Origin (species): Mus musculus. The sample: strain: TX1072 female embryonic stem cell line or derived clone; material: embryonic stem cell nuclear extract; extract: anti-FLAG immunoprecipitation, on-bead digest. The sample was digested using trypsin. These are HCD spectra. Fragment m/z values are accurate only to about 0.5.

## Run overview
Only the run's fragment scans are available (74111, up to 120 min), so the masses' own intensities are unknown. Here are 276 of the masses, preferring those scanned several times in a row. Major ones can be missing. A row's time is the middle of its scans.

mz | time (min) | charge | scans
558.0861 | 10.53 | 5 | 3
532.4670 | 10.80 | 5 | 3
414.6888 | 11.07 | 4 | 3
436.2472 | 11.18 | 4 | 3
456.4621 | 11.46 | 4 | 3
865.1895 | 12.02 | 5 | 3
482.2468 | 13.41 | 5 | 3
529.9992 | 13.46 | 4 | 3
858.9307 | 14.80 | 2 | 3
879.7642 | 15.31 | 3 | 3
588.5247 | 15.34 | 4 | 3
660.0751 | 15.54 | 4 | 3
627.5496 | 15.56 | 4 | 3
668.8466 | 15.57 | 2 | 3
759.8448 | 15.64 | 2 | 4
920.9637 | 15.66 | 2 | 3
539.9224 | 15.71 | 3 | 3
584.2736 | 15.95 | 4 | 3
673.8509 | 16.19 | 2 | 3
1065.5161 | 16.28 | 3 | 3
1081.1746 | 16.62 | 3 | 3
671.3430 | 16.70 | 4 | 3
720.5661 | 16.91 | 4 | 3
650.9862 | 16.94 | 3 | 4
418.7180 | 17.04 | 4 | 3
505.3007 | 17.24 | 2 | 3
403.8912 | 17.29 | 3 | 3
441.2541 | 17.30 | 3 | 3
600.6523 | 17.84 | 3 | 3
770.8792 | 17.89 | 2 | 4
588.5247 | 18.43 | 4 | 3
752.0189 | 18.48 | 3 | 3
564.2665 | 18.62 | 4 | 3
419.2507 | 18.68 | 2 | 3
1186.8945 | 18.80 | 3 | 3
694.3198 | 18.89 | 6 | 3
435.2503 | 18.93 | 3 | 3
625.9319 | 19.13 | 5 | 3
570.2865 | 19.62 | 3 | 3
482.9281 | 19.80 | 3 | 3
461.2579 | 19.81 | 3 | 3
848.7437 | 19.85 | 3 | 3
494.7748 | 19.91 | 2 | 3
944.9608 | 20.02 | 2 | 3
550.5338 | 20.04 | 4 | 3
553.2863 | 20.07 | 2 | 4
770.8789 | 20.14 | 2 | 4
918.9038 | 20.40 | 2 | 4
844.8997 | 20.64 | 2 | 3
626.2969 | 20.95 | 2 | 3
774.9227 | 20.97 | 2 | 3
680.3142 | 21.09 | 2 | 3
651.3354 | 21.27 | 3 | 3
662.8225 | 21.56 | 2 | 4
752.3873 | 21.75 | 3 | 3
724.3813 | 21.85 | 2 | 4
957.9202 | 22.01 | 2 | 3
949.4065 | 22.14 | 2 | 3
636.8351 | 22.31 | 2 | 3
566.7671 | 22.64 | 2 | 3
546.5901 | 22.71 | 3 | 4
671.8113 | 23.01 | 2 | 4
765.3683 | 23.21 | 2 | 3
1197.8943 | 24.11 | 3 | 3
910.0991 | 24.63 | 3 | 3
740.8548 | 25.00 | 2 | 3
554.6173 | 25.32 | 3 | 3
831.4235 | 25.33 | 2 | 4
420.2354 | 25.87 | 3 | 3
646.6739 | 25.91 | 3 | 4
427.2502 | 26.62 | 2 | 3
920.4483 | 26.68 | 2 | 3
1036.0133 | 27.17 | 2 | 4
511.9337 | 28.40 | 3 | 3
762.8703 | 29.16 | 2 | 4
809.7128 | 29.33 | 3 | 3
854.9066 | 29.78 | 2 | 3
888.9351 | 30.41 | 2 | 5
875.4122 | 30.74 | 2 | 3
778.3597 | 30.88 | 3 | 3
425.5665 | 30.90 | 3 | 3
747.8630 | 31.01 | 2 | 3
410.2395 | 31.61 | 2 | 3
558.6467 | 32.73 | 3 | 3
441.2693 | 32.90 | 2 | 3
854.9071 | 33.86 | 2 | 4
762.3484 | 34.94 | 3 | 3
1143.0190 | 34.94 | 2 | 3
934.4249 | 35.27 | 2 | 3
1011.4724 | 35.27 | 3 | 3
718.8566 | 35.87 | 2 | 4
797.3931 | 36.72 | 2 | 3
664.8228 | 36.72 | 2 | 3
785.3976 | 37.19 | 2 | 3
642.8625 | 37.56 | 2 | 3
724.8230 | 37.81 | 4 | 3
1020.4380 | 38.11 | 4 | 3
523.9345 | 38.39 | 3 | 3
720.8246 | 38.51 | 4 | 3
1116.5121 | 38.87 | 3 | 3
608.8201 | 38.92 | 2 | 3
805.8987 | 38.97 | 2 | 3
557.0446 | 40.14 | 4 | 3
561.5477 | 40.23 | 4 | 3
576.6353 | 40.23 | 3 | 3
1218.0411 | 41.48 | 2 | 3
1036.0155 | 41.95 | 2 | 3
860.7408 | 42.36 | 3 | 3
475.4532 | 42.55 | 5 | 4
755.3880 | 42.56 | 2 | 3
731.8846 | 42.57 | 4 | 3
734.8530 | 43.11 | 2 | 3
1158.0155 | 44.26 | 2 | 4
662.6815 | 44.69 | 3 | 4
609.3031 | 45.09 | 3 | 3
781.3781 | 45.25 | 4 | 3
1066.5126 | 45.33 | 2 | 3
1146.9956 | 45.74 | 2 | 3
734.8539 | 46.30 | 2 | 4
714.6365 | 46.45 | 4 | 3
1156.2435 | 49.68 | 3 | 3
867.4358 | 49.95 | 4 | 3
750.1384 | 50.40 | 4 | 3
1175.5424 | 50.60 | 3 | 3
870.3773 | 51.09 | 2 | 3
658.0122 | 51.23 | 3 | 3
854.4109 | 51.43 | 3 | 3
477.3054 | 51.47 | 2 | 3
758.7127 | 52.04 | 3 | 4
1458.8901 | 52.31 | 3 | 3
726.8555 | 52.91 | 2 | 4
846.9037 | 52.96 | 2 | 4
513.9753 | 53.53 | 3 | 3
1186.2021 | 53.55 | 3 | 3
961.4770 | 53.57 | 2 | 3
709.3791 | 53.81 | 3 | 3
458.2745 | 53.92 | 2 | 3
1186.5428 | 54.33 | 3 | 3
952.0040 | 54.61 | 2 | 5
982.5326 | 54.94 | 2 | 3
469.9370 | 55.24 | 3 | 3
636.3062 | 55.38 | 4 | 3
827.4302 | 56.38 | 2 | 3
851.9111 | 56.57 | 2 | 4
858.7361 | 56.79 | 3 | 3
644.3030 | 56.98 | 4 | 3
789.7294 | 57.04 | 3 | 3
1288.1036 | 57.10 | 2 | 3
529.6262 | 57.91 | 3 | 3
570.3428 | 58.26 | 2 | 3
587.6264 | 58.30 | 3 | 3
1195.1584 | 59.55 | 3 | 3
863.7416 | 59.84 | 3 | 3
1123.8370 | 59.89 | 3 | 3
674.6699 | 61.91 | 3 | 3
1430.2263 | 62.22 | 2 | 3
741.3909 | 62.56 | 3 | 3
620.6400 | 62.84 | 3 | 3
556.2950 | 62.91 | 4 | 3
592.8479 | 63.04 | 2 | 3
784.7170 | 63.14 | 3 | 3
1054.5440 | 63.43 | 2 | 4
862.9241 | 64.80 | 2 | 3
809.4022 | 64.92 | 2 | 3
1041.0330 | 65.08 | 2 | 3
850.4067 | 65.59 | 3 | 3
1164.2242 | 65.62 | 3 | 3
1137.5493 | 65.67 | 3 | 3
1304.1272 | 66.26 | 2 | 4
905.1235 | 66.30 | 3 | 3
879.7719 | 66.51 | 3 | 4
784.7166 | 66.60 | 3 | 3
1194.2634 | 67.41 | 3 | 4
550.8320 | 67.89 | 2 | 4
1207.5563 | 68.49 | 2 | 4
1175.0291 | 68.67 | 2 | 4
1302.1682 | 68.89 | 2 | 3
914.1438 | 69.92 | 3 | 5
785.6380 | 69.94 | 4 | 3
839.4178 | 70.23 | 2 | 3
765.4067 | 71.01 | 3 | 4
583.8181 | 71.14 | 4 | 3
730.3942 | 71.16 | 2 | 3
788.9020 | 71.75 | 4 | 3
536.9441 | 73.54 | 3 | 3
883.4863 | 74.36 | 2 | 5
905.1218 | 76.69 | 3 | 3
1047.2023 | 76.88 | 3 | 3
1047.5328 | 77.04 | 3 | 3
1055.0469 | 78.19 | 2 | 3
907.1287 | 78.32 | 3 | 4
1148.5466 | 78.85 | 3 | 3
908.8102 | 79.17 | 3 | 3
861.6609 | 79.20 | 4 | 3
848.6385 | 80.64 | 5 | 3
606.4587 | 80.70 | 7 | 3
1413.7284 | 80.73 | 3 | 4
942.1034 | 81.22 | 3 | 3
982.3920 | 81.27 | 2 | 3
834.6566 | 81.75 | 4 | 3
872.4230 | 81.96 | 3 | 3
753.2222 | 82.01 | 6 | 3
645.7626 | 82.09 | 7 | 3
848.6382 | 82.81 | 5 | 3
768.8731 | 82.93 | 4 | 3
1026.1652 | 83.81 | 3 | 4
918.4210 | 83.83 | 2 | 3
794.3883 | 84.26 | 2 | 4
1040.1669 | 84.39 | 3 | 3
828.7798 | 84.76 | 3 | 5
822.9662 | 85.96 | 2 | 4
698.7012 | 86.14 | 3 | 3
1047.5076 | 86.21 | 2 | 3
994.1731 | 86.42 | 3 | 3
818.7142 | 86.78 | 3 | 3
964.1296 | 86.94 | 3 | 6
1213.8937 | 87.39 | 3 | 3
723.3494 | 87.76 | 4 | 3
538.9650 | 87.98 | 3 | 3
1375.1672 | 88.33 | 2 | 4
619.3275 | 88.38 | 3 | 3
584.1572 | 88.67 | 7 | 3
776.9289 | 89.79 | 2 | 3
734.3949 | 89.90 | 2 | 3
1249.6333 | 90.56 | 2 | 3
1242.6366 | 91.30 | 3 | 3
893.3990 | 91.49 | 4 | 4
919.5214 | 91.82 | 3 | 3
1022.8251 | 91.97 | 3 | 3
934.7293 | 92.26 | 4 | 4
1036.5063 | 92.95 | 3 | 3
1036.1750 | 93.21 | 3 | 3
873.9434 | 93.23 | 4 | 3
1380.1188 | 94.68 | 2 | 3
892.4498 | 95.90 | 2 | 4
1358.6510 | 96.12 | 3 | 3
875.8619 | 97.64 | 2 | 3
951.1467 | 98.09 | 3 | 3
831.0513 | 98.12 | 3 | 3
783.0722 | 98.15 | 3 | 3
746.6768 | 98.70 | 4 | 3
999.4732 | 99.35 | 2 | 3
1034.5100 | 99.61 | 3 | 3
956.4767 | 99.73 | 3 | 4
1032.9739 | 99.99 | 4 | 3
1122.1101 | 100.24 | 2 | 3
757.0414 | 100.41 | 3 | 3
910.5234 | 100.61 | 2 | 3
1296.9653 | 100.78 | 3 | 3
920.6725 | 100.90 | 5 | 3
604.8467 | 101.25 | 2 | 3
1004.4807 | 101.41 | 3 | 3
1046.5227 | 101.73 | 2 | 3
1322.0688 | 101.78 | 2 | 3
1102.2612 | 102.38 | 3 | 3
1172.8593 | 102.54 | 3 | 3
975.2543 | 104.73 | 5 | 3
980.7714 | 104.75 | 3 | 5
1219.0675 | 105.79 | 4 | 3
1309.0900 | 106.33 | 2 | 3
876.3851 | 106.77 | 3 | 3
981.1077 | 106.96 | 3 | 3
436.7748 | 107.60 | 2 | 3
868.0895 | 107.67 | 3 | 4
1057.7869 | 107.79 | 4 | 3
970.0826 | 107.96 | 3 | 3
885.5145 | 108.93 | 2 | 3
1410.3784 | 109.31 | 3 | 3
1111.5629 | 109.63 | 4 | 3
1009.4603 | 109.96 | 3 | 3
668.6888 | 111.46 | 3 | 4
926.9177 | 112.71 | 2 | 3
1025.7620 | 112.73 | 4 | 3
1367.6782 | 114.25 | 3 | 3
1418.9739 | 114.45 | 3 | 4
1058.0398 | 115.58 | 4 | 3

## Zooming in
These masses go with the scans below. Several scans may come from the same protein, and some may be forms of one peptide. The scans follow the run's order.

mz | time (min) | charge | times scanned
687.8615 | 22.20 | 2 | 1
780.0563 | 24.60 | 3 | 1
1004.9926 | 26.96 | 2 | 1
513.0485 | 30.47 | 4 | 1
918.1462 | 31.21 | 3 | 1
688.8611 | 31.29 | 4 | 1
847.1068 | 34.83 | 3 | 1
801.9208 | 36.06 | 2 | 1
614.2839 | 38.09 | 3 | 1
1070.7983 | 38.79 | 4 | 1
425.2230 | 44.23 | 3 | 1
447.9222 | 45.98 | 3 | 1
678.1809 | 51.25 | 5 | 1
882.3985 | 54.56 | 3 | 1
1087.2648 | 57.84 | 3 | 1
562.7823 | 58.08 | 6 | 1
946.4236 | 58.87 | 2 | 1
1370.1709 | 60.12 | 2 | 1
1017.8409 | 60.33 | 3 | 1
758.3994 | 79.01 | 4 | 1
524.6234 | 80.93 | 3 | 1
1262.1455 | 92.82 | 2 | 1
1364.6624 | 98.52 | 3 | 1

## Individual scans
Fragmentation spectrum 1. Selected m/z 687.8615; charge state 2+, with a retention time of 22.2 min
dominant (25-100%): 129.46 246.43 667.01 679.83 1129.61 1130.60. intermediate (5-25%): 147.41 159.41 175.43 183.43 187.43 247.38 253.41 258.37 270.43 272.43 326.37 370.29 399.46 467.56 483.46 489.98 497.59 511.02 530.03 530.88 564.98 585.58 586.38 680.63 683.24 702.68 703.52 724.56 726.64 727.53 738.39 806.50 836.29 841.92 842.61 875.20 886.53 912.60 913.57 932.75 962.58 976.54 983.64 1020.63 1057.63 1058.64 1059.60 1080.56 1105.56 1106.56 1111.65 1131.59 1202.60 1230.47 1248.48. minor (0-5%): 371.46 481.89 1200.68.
Shortlist:
* IREGLSVMQDAR (very high)
From: RIKEN cDNA 2900026A02 gene (2900026A02Rik, A0A1B0GR85)
Fragment annotation:
ion	m/z
y1	175.43
y2	246.43
b2-NH3	253.41
b2	270.43
b3	399.46
y7	806.50
b8	886.53
y9	976.54
y10	1105.56
y10 M+1	1106.56
b10-H2O	1111.65
b10	1129.61
b10 M+1	1130.60
b11	1200.68

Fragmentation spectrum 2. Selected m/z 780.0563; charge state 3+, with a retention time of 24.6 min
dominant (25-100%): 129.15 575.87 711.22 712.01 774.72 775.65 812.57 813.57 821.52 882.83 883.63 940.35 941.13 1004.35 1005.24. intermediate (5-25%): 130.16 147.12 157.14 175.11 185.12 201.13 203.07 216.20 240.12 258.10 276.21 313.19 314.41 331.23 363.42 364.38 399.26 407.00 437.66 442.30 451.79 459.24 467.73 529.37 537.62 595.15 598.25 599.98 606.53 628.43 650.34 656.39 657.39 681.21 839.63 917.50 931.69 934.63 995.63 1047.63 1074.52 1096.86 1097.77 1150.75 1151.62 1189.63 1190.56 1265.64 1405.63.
Shortlist:
* DSQQDSQQPQRQVSPVASVPR isolated at M+1 (low)
* DSQQDSQQPQ(deam)RQVSPVASVPR (very low)
* DSQQDSQQPQRQ(deam)VSPVASVPR (very low)
* DSQQDSQQ(deam)PQRQVSPVASVPR (very low)
Deamidation and a 13C precursor both add about 1 Da.
From: RIKEN cDNA 2900026A02 gene (2900026A02Rik, A0A1B0GR85)
Fragment annotation under the best match:
ion	m/z
y1-H2O	157.14
y1 or a2	175.11
b2-H2O	185.12
b2	203.07
b3-H2O	313.19
b3	331.23
y7++	363.42
y8++	407.00
b4-NH3 or y12+++	442.30
b4	459.24
y5	529.37
y11++	598.25
y6	628.43
y13++	711.22
y14++	774.72
y8	812.57
y16++	882.83
b8	917.50
y17++	940.35
y18++	1004.35

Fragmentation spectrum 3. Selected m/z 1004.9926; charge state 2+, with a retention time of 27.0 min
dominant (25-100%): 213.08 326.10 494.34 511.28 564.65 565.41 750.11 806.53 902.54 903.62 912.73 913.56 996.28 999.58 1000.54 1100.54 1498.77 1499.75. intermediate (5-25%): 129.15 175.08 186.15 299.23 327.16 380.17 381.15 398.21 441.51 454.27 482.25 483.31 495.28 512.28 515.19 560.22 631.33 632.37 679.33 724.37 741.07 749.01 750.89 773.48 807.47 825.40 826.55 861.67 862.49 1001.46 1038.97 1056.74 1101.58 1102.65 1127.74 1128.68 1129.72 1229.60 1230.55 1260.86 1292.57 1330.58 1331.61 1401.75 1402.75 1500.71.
Shortlist:
* GKPDLPATETPEAAAGPCQR (very high)
From: RIKEN cDNA 2900026A02 gene (2900026A02Rik, A0A1B0GR85)
Fragment annotation:
ion	m/z
y1	175.08
b2	186.15
b4-H2O	380.17
b4-NH3	381.15
b4	398.21
b5-NH3	494.34
b5-NH3 M+1	495.28
b5	511.28
b5 M+1	512.28
y5	560.22
y6	631.33
y6 M+1	632.37
b7	679.33
y15-H2O++	741.07
y15++	750.11
y8	773.48
y16++	806.53
y9	902.54
y18++	912.73
p-H2O++	996.28
y10	999.58
y10 M+1	1000.54
y11	1100.54
y11 M+1	1101.58
y12	1229.60
y12 M+1	1230.55
y13	1330.58
y13 M+1	1331.61
y14	1401.75
y14 M+1	1402.75
y15	1498.77
y15 M+1	1499.75

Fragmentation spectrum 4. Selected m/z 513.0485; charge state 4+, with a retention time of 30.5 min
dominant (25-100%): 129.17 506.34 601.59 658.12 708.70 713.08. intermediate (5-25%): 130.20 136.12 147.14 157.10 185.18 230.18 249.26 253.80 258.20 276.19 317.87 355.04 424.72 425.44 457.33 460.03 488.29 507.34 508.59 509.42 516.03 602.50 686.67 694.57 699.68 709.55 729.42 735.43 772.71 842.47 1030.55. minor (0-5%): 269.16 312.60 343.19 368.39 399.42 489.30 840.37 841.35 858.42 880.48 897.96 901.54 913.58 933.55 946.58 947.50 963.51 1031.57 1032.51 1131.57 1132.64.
Shortlist:
* RVPQARPLPADLTKPFSR (very high)
From: RIKEN cDNA 2900026A02 gene (2900026A02Rik, A0A1B0GR85)
Fragment annotation:
ion	m/z
a1	129.17
y1-H2O	157.10
y4++	253.80
y5++	317.87
b6++	355.04
y6++	368.39
y7++	424.72
b8++	460.03
y4-H2O	488.29
y4	506.34
y4 M+1	507.34
b11++	601.59
b12++	658.12
b13-H2O++	699.68
b13++	708.70
y6	735.43
b14++	772.71
y16++	897.96
y10	1131.57

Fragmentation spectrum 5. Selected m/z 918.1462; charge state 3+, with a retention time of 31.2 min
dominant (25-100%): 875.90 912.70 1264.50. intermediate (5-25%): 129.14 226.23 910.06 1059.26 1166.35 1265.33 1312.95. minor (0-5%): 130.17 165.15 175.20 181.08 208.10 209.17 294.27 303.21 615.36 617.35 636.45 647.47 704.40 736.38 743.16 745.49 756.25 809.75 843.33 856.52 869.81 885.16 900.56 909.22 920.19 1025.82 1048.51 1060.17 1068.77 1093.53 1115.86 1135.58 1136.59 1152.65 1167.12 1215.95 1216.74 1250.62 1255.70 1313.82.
Shortlist:
* KPPVTLPRPTSLSQDSGSTVSQGEAGR (very high)
From: RIKEN cDNA 2900026A02 gene (2900026A02Rik, A0A1B0GR85)
Fragment annotation:
ion	m/z
b2-H2O	208.10
b2	226.23
y7	704.40
b15++	809.75
y25+++	843.33
y26+++	875.90
y21++	1059.26
y22++	1115.86
y12	1135.58
y12 M+1	1136.59
y23++	1166.35
y24++	1215.95
y13	1250.62
y25++	1264.50
y26++	1312.95

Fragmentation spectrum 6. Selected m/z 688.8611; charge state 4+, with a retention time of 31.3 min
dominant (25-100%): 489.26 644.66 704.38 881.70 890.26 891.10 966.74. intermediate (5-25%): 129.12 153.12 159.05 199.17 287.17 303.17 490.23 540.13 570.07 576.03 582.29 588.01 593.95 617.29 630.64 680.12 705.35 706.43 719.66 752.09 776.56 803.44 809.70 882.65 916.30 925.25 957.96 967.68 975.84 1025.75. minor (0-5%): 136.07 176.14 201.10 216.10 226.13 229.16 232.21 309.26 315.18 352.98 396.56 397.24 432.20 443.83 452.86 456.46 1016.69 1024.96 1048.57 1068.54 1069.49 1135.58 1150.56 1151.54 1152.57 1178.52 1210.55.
The same neutral mass as scan 5, in a different charge state and at about the same time. Shared peaks include scan 5's b2, b15++, y7 and y12.
Shortlist:
* KPPVTLPRPTSLSQDSGSTVSQGEAGR (very high)
From: RIKEN cDNA 2900026A02 gene (2900026A02Rik, A0A1B0GR85)
Fragment annotation:
ion	m/z
b2	226.13
y2	232.21
y3	303.17
y6++	309.26
y4	432.20
y9++	452.86
y5	489.26
y5 M+1	490.23
y6	617.29
b12++	644.66
y7	704.38
y7 M+1	705.35
b14++	752.09
y8	803.44
b15++	809.70
b17++	881.70
b18++	925.25
b19-H2O++	966.74
b19++	975.84
y11	1048.57
b21++	1068.54
y12	1135.58

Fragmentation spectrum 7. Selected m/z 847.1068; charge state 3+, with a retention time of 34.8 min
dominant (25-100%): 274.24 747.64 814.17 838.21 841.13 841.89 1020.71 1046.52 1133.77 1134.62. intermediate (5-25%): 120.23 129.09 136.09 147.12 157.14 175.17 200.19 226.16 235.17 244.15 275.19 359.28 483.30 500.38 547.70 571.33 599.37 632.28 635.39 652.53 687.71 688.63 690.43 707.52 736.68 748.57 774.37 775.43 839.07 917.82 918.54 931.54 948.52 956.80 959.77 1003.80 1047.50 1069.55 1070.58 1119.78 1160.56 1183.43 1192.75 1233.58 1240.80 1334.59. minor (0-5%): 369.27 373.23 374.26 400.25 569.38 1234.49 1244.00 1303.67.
Shortlist:
* RGSLMVASEDNPRLAQVSQPEVR (very high)
From: RIKEN cDNA 2900026A02 gene (2900026A02Rik, A0A1B0GR85)
Fragment annotation:
ion	m/z
a1	129.09
y1-H2O	157.14
y1	175.17
y2	274.24
y4-NH3	483.30
y4	500.38
y12++	690.43
b13++	707.52
y13++	747.64
p-H2O+++	841.13
b9	931.54
y17++	948.52
b18++	956.80
b19++	1020.71
b10	1046.52
b10 M+1	1047.50
b21++	1133.77
b11	1160.56
b22++ or y22-H2O++	1183.43

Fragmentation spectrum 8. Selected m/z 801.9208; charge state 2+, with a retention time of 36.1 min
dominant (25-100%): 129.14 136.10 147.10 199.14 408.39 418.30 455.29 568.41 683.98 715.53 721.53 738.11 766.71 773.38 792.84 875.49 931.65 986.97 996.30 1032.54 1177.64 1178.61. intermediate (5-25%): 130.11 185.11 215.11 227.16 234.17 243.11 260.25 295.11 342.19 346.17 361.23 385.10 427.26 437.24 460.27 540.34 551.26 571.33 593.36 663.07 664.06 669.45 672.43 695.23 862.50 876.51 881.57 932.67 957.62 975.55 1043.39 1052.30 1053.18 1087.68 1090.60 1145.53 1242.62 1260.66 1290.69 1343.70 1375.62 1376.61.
Shortlist:
* AGPSLSDISREETLK (very high)
From: RIKEN cDNA 2900026A02 gene (2900026A02Rik, A0A1B0GR85)
Fragment annotation:
ion	m/z
b2	129.14
y1	147.10
y2-NH3	243.11
y2	260.25
b4-H2O	295.11
y3	361.23
b5-H2O	408.39
b13++	672.43
y13++	738.11
y14++	766.71
p-H2O++	792.84
y7	862.50
y8-H2O	957.62
y8	975.55
y9	1090.60
y10	1177.64
y10 M+1	1178.61
b12	1242.62
y11	1290.69
b13	1343.70

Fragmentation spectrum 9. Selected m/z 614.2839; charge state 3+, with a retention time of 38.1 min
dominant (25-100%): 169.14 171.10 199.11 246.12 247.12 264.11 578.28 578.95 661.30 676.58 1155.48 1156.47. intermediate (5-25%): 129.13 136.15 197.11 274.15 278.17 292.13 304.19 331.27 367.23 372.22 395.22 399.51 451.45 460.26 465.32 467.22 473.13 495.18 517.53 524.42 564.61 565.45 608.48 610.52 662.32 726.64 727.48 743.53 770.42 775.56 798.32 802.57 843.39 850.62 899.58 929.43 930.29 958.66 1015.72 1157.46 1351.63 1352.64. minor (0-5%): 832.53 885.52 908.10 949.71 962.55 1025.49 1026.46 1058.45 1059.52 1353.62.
Shortlist:
* QYPTPVPEMHPMEER (very high)
From: RIKEN cDNA 2900026A02 gene (2900026A02Rik, A0A1B0GR85)
Fragment annotation:
ion	m/z
imm(Y)	136.15
a2	264.11
b2-H2O	274.15
b2	292.13
y2	304.19
y5++	331.27
b3-NH3	372.22
y11+++	451.45
y7++	465.32
b4-NH3	473.13
y13+++	517.53
y9++	578.28
p-H2O+++	608.48
y5	661.30
y5 M+1	662.32
y11++	676.58
y12++	726.64
y13++	775.56
y6	798.32
y7	929.43
y7 M+1	930.29
b9-H2O	1025.49
y8	1058.45
y8 M+1	1059.52
y9	1155.48
y9 M+1	1156.47
y11	1351.63
y11 M+1	1352.64

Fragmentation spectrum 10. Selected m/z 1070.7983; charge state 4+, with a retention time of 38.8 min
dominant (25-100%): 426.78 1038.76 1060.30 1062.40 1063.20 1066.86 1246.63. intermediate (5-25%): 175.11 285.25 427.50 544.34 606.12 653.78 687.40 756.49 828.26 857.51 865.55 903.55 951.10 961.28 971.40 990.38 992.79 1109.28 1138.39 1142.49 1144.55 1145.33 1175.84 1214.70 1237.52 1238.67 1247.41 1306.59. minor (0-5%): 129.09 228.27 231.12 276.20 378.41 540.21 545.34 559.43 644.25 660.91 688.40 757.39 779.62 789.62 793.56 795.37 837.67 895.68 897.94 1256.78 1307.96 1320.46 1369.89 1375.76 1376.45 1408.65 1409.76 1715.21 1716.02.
Shortlist:
* RQQRPADGLTSPTCALQRPPLSHQQAQTQEVTPDALQGR (high)
From: RIKEN cDNA 2900026A02 gene (2900026A02Rik, A0A1B0GR85)
Fragment annotation:
ion	m/z
a1	129.09
y1	175.11
b7++	426.78
y5	544.34
y5 M+1	545.34
b11++	606.12
y8	857.51
b17-H2O++	903.55
b18++	990.38
b19++	1038.76
b30+++	1109.28
b21++	1144.55
b32+++	1175.84
b34+++	1246.63
b24++	1320.46
b13	1408.65
b13 M+1	1409.76
y32++	1715.21

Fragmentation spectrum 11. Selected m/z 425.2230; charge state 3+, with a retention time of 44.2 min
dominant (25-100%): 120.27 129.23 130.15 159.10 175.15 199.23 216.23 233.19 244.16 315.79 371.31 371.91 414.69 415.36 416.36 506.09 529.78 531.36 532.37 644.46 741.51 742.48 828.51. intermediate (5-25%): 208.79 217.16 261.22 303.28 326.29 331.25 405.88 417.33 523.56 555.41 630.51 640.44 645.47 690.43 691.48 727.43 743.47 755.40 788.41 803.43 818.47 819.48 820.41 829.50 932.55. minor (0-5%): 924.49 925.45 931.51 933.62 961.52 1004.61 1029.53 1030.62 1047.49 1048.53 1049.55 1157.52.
Shortlist:
* DSGWSPLDIKR (very high)
From: RIKEN cDNA 2900026A02 gene (2900026A02Rik, A0A1B0GR85)
Fragment annotation:
ion	m/z
imm(W)	159.10
y1	175.15
y3++	208.79
y2	303.28
b6++	315.79
y6++	371.31
y7-H2O++	405.88
y7++	414.69
y3	416.36
y3 M+1	417.33
y4	531.36
y4 M+1	532.37
y5	644.46
y5 M+1	645.47
y6	741.51
y6 M+1	742.48
y7	828.51
y7 M+1	829.50

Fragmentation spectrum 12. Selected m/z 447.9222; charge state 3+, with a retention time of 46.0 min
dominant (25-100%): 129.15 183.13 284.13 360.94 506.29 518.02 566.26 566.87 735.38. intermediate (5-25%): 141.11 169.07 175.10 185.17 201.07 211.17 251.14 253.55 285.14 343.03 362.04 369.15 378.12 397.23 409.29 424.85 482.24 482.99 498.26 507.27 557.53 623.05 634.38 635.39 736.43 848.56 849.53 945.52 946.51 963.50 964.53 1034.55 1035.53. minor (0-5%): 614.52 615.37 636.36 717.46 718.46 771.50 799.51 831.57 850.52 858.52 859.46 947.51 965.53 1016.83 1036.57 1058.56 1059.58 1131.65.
Against scan 4, the neutral mass is about 707.42 Da lighter. The peaks in common include that scan's y4, y4++, y6, y7++ and y10.
Shortlist:
* PLPADLTKPFSR (very high)
From: RIKEN cDNA 2900026A02 gene (2900026A02Rik, A0A1B0GR85)
Fragment annotation:
ion	m/z
y1	175.10
a2	183.13
b2	211.17
y4++	253.55
y10+++	378.12
y3	409.29
y7++	424.85
y8++	482.24
y4	506.29
y4 M+1	507.27
y9++	518.02
y10-H2O++	557.53
y10++	566.26
y11++	623.05
y5	634.38
y5 M+1	635.39
y6-H2O	717.46
y6-NH3	718.46
y6	735.38
y6 M+1	736.43
y7	848.56
y7 M+1	849.53
y8-H2O	945.52
y8	963.50
y8 M+1	964.53
y9	1034.55
y9 M+1	1035.53
y10	1131.65

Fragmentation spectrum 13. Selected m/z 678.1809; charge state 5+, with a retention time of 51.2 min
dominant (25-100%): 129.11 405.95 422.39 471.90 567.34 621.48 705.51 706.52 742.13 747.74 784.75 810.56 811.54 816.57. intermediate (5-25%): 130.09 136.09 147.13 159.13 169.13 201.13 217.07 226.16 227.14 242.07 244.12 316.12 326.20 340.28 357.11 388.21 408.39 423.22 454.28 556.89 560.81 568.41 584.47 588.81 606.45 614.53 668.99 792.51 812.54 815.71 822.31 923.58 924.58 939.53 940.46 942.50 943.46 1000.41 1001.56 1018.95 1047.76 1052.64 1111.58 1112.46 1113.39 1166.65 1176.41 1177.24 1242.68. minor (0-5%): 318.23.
Shortlist:
* KGYEEVHVPALKPKPFGSEEQLLPVEKLPK (very high)
From: U5 small nuclear ribonucleoprotein 200 kDa helicase (Snrnp200, Q6P4T2)
Fragment annotation:
ion	m/z
y1-H2O	129.11
imm(Y)	136.09
y1	147.13
b2-NH3	169.13
y2-H2O	226.16
y2	244.12
y3-NH3	340.28
y7++	405.95
b7++	422.39
b8++	471.90
y5	614.53
b20+++	742.13
b21+++	784.75
y7-H2O	792.51
y7	810.56
y7 M+1	811.54
b22+++	822.31
y8	923.58
b17++	939.53
b8	942.50
y18++	1018.95
b19++	1047.76
b20++	1112.46
b21++	1176.41

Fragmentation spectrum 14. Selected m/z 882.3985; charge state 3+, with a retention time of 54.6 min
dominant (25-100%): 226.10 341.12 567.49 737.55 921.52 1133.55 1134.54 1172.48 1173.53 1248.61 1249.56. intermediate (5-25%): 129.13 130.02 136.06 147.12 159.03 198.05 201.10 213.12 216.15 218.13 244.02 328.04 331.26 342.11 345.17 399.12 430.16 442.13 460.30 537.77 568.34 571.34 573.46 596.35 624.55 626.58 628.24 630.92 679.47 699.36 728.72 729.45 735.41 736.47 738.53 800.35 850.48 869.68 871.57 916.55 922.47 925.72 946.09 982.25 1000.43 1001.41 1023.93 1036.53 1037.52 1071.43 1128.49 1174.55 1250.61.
Shortlist:
* GDAEGPARMDATPQDPDADFQELAK (very high)
From: RIKEN cDNA 2900026A02 gene (2900026A02Rik, A0A1B0GR85)
Fragment annotation:
ion	m/z
y1-H2O	129.13
y1	147.12
y2-NH3	201.10
a3	216.15
y2	218.13
b3-H2O	226.10
b3	244.02
y3	331.26
a4	345.17
b5	430.16
y4-H2O	442.13
y4	460.30
y10++	567.49
y5-NH3	571.34
b14++	699.36
y6	735.41
y13++	737.55
y7	850.48
y8	921.52
y8 M+1	922.47
b10	1000.43
y9	1036.53
y9 M+1	1037.52
b11	1071.43
y10	1133.55
y10 M+1	1134.54
b12	1172.48
b12 M+1	1173.53
y11	1248.61
y11 M+1	1249.56

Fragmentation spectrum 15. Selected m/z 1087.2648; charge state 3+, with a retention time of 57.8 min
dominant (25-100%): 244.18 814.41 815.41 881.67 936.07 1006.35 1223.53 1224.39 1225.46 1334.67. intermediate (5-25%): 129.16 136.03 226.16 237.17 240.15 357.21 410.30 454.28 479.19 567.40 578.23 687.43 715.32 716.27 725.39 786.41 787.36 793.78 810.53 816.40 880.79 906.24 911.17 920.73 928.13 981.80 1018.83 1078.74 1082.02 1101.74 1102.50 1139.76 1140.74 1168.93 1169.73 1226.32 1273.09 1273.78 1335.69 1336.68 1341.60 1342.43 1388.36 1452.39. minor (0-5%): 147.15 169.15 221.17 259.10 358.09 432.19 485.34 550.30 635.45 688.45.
Shortlist:
* GYEEVHVPALKPKPFGSEEQLLPVEKLPK isolated at M+1 (moderate)
From: U5 small nuclear ribonucleoprotein 200 kDa helicase (Snrnp200, Q6P4T2), if the peptide is right
Fragment annotation:
ion	m/z
y1-H2O	129.16
imm(Y)	136.03
y1	147.15
b2	221.17
y2-H2O	226.16
b4++	240.15
y2	244.18
y3	357.21
b4	479.19
y4	485.34
a5	550.30
b5	578.23
b6	715.32
b6 M+1	716.27
a7	786.41
y7	810.53
b7	814.41
b7 M+1	815.41
y16++	906.24
b27+++	1006.35
y18++	1018.83
b21++	1168.93
y22++ or b11	1223.53
y23++	1273.09
b23++	1273.78
y24++	1341.60

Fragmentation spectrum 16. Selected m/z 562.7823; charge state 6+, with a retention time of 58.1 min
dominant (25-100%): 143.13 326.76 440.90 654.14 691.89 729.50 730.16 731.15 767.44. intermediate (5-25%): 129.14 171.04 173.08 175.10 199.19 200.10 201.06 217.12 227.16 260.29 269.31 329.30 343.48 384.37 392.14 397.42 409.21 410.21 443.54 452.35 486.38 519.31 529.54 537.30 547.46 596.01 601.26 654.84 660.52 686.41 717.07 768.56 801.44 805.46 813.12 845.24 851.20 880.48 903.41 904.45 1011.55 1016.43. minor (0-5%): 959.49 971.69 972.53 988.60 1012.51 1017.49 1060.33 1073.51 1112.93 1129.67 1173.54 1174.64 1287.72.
Shortlist: unidentified

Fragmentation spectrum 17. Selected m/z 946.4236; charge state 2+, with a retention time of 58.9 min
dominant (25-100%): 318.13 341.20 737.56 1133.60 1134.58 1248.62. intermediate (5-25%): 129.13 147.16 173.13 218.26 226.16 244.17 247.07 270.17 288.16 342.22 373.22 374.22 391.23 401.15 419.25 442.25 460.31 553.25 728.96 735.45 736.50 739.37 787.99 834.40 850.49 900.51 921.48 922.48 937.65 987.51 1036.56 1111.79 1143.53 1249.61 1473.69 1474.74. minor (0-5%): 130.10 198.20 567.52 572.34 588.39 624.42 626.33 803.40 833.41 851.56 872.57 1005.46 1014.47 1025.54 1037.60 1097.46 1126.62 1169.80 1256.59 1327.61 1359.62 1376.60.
Relative to scan 14, this peptide measures about 753.34 Da lighter. Recurring here: that scan's y6, y7, y8, y9, y10, y10++, y11 and y13++. Moved by the same mass: that scan's b10 to 247.07 (b2 here), b11 to 318.13 (b3 here), b12 to 419.25 (b4 here).
Shortlist:
* MDATPQDPDADFQELAK (very high)
From: RIKEN cDNA 2900026A02 gene (2900026A02Rik, A0A1B0GR85)
Fragment annotation:
ion	m/z
y1-H2O	129.13
y1	147.16
y2	218.26
b2	247.07
b3	318.13
a4	391.23
b4-H2O	401.15
b4	419.25
y4-H2O	442.25
y4	460.31
y10++	567.52
y5	588.39
b6-H2O	626.33
y6	735.45
y6 M+1	736.50
y13++	737.56
y14++	787.99
y7-NH3	833.41
y7	850.49
y7 M+1	851.56
y8	921.48
y8 M+1	922.48
p-H2O++	937.65
a10	1014.47
b10-NH3	1025.54
y9	1036.56
y9 M+1	1037.60
y10	1133.60
y10 M+1	1134.58
y11	1248.62
y11 M+1	1249.61
y12-NH3	1359.62
y12	1376.60
y13	1473.69
y13 M+1	1474.74

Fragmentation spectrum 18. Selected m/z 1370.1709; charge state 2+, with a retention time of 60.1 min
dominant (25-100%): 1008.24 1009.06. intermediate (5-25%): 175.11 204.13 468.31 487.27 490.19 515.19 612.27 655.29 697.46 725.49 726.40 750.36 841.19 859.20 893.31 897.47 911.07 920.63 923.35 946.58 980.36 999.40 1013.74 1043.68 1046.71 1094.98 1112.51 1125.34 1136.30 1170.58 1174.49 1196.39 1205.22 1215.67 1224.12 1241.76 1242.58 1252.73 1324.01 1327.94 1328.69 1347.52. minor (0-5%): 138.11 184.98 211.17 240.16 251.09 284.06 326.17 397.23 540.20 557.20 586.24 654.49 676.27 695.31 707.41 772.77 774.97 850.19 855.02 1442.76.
Shortlist:
* SGLPLWAPPHSAPGENCPSPSAVPAGSR (high)
From: RIKEN cDNA 2900026A02 gene (2900026A02Rik, A0A1B0GR85)
Fragment annotation:
ion	m/z
y1	175.11
b3-H2O	240.16
b5	468.31
y5	487.27
y6	586.24
b6	654.49
a7	697.46
b7-H2O	707.41
b7	725.49
y19++	911.07
y21++	1008.24
y22++	1043.68
y25++	1241.76

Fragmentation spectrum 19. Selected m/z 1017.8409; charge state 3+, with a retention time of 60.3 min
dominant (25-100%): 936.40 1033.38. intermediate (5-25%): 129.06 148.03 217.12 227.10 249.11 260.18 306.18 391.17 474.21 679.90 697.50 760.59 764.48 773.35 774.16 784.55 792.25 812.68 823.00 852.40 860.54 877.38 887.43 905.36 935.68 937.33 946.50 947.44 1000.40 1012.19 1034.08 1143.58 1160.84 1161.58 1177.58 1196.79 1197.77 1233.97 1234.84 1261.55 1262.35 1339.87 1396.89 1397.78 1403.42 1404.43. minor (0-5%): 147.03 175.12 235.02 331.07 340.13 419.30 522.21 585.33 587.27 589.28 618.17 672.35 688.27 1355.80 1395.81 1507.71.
Shortlist:
* RSTGQGVEGN(deam)GVPWGTPPRDSGWSPLDIK (low)
* RSTGQGVEGNGVPWGTPPRDSGWSPLDIK isolated at M+1 (very low)
Deamidation and a 13C precursor both add about 1 Da.
From: RIKEN cDNA 2900026A02 gene (2900026A02Rik, A0A1B0GR85), if the peptide is right
Fragment annotation under the best match:
ion	m/z
y1	147.03
b2-NH3	227.10
y2	260.18
y5	585.33
b6	587.27
y6	672.35
y27+++	936.40
p-H2O+++	1012.19
y19++	1033.38
b12	1143.58
b24++	1233.97
y24++	1261.55
y27-H2O++	1395.81
b27++	1396.89

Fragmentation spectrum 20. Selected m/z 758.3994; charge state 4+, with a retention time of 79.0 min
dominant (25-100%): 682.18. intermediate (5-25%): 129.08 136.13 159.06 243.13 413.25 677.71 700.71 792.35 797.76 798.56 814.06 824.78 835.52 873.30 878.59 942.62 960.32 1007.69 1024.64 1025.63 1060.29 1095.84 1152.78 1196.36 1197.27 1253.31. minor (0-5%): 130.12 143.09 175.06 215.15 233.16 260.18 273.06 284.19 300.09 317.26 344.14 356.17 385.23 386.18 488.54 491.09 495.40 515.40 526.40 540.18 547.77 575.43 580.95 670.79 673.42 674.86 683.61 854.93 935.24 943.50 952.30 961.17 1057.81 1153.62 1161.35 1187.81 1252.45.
Shortlist:
* GLIEIISNAAEYENIPIRHHEDNLLR isolated at M+1 (moderate)
* GLIEIISN(deam)AAEYENIPIRHHEDNLLR (very low)
From: U5 small nuclear ribonucleoprotein 200 kDa helicase (Snrnp200, Q6P4T2)
Fragment annotation under the best match:
ion	m/z
imm(Y)	136.13
a2	143.09
y1	175.06
b3	284.19
b4	413.25
y4	515.40
b5	526.40
y16-H2O+++ or y16-NH3+++	677.71
y11++	700.71
y13++	814.06
y14++	878.59
y15++	960.32
y16++	1024.64
y17++	1060.29
y18++	1095.84
y19++	1152.78
y20++	1196.36

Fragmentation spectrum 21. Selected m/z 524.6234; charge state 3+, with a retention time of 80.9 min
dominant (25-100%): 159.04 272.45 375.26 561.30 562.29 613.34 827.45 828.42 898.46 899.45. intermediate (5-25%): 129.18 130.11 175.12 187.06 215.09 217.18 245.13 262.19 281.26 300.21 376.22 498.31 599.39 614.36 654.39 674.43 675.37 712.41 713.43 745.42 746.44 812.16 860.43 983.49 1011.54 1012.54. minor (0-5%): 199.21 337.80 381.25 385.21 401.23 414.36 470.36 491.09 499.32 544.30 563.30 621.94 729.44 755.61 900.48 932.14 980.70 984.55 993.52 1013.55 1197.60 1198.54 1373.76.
Shortlist:
* DRIIDVDALWLSR (very high)
From: RIKEN cDNA 2900026A02 gene (2900026A02Rik, A0A1B0GR85)
Fragment annotation:
ion	m/z
imm(W)	159.04
y1	175.12
y2-NH3	245.13
y2	262.19
y4++	281.26
y5++	337.80
y3	375.26
y3 M+1	376.22
b3	385.21
b7++	414.36
a4	470.36
b4	498.31
b4 M+1	499.32
y4-NH3	544.30
y4	561.30
y4 M+1	562.29
b10++	599.39
b5	613.34
b5 M+1	614.36
y5	674.43
y5 M+1	675.37
b6	712.41
b6 M+1	713.43
y6	745.42
y6 M+1	746.44
b7	827.45
b7 M+1	828.42
y7	860.43
b8	898.46
b8 M+1	899.45
b9-H2O	993.52
b9	1011.54
b9 M+1	1012.54
b10	1197.60
b10 M+1	1198.54

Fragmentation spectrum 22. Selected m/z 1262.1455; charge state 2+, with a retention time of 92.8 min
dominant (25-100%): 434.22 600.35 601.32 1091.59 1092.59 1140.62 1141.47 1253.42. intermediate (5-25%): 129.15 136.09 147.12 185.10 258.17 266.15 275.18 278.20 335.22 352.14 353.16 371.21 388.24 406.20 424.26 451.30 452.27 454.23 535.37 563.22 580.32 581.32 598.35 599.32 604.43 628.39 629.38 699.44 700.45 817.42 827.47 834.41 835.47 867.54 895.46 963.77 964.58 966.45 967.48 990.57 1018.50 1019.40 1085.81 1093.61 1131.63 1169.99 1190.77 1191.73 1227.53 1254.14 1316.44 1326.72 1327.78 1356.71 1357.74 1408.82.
Shortlist:
* QGPSVEPTATFFAVTYQVPDIQK (very high)
From: RIKEN cDNA 2900026A02 gene (2900026A02Rik, A0A1B0GR85)
Fragment annotation:
ion	m/z
y1-H2O	129.15
imm(Y)	136.09
y1	147.12
y2-NH3	258.17
b3-NH3	266.15
y2	275.18
b4-H2O	352.14
b4-NH3	353.16
y3-NH3	371.21
y3	388.24
b5-H2O	451.30
b5-NH3	452.27
b6-H2O	580.32
b6	598.35
b6 M+1	599.32
y5	600.35
y5 M+1	601.32
y6	699.44
y6 M+1	700.45
y7	827.47
b9	867.54
y17++	963.77
y8	990.57
y9	1091.59
y9 M+1	1092.59
y10	1190.77
y10 M+1	1191.73
p-H2O++	1253.42
y12	1408.82

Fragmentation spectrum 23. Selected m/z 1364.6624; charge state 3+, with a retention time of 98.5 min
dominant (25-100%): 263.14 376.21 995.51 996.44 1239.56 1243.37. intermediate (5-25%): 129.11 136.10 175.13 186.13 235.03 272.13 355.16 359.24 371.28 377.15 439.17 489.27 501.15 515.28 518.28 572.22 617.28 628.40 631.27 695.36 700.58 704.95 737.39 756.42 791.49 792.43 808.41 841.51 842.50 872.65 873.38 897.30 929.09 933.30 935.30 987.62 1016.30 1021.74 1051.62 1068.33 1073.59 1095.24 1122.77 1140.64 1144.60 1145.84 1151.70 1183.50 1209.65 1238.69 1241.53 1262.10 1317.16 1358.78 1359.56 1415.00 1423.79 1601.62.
Shortlist:
* DFIIQTGDPTGTGR(cit)GGESIFGQLYGDQASFFEAEKVPR (low)
* DFIIQTGDPTGTGRGGESIFGQ(deam)LYGDQASFFEAEKVPR (very low)
* DFIIQTGDPTGTGRGGESIFGQLYGDQASFFEAEKVPR isolated at M+1 (very low)
* DFIIQTGDPTGTGRGGESIFGQLYGDQ(deam)ASFFEAEKVPR (very low)
From: Peptidyl-prolyl cis-trans isomerase-like 4 (Ppil4, Q9CXG3)
Fragment annotation under the best match:
ion	m/z
imm(Y)	136.10
y1	175.13
y3++	186.13
a2	235.03
b2	263.14
y2	272.13
y3	371.28
b3	376.21
b3 M+1	377.15
b4	489.27
b5	617.28
y5	628.40
y12++	704.95
b8-NH3	873.38
y16++	929.09
b9	987.62
y18++	1021.74
y30+++	1068.33
y19++	1095.24
y20++	1151.70
y10	1209.65
b35+++	1241.53
p-H2O+++	1358.78
y26++	1423.79

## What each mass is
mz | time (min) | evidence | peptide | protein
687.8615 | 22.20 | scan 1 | IREGLSVMQDAR | RIKEN cDNA 2900026A02 gene (A0A1B0GR85)
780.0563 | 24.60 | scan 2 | DSQQDSQQPQRQVSPVASVPR isolated at M+1 (uncertain) | RIKEN cDNA 2900026A02 gene (A0A1B0GR85)
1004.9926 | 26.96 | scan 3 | GKPDLPATETPEAAAGPCQR | RIKEN cDNA 2900026A02 gene (A0A1B0GR85)
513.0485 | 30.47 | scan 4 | RVPQARPLPADLTKPFSR | RIKEN cDNA 2900026A02 gene (A0A1B0GR85)
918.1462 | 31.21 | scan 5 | KPPVTLPRPTSLSQDSGSTVSQGEAGR | RIKEN cDNA 2900026A02 gene (A0A1B0GR85)
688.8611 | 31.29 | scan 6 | KPPVTLPRPTSLSQDSGSTVSQGEAGR | RIKEN cDNA 2900026A02 gene (A0A1B0GR85)
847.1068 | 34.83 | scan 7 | RGSLMVASEDNPRLAQVSQPEVR | RIKEN cDNA 2900026A02 gene (A0A1B0GR85)
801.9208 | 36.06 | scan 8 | AGPSLSDISREETLK | RIKEN cDNA 2900026A02 gene (A0A1B0GR85)
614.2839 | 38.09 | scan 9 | QYPTPVPEMHPMEER | RIKEN cDNA 2900026A02 gene (A0A1B0GR85)
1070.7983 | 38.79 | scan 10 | RQQRPADGLTSPTCALQRPPLSHQQAQTQEVTPDALQGR | RIKEN cDNA 2900026A02 gene (A0A1B0GR85)
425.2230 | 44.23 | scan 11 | DSGWSPLDIKR | RIKEN cDNA 2900026A02 gene (A0A1B0GR85)
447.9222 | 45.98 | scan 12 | PLPADLTKPFSR | RIKEN cDNA 2900026A02 gene (A0A1B0GR85)
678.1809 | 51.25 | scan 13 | KGYEEVHVPALKPKPFGSEEQLLPVEKLPK | Snrnp200
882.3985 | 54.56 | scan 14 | GDAEGPARMDATPQDPDADFQELAK | RIKEN cDNA 2900026A02 gene (A0A1B0GR85)
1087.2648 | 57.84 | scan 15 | GYEEVHVPALKPKPFGSEEQLLPVEKLPK isolated at M+1 (uncertain) | Snrnp200, if the peptide is right
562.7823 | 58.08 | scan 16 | not assigned | -
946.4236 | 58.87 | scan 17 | MDATPQDPDADFQELAK | RIKEN cDNA 2900026A02 gene (A0A1B0GR85)
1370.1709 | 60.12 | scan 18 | SGLPLWAPPHSAPGENCPSPSAVPAGSR | RIKEN cDNA 2900026A02 gene (A0A1B0GR85)
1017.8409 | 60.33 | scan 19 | RSTGQGVEGN(deam)GVPWGTPPRDSGWSPLDIK (only a guess) | RIKEN cDNA 2900026A02 gene (A0A1B0GR85), if the peptide is right
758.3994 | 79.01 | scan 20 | GLIEIISNAAEYENIPIRHHEDNLLR isolated at M+1 (modification uncertain) | Snrnp200
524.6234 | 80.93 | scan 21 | DRIIDVDALWLSR | RIKEN cDNA 2900026A02 gene (A0A1B0GR85)
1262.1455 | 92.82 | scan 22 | QGPSVEPTATFFAVTYQVPDIQK | RIKEN cDNA 2900026A02 gene (A0A1B0GR85)
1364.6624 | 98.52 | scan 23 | DFIIQTGDPTGTGR(cit)GGESIFGQLYGDQASFFEAEKVPR (modification uncertain) | Ppil4

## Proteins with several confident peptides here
- Scans 1, 2, 3, 4, 5, 6, 7, 8, 9, 10, 11, 12, 14, 17, 18, 21 and 22: 16 peptides of RIKEN cDNA 2900026A02 gene (2900026A02Rik, A0A1B0GR85). These scans cover residues 15-29, 192-218, 326-350, 500-517, 693-707, 883-905, 944-982, 989-1011, 1096-1108, 1261-1288, 1362-1372, 1383-1394, 1403-1422 and 1441-1461 of its 1767 residues. Scan 19 may belong here too.
- Scans 13 and 20: 2 peptides of U5 small nuclear ribonucleoprotein 200 kDa helicase (Snrnp200, Q6P4T2). These scans cover residues 440-469 and 1844-1869 of its 2136 residues. Scan 15 may belong here too.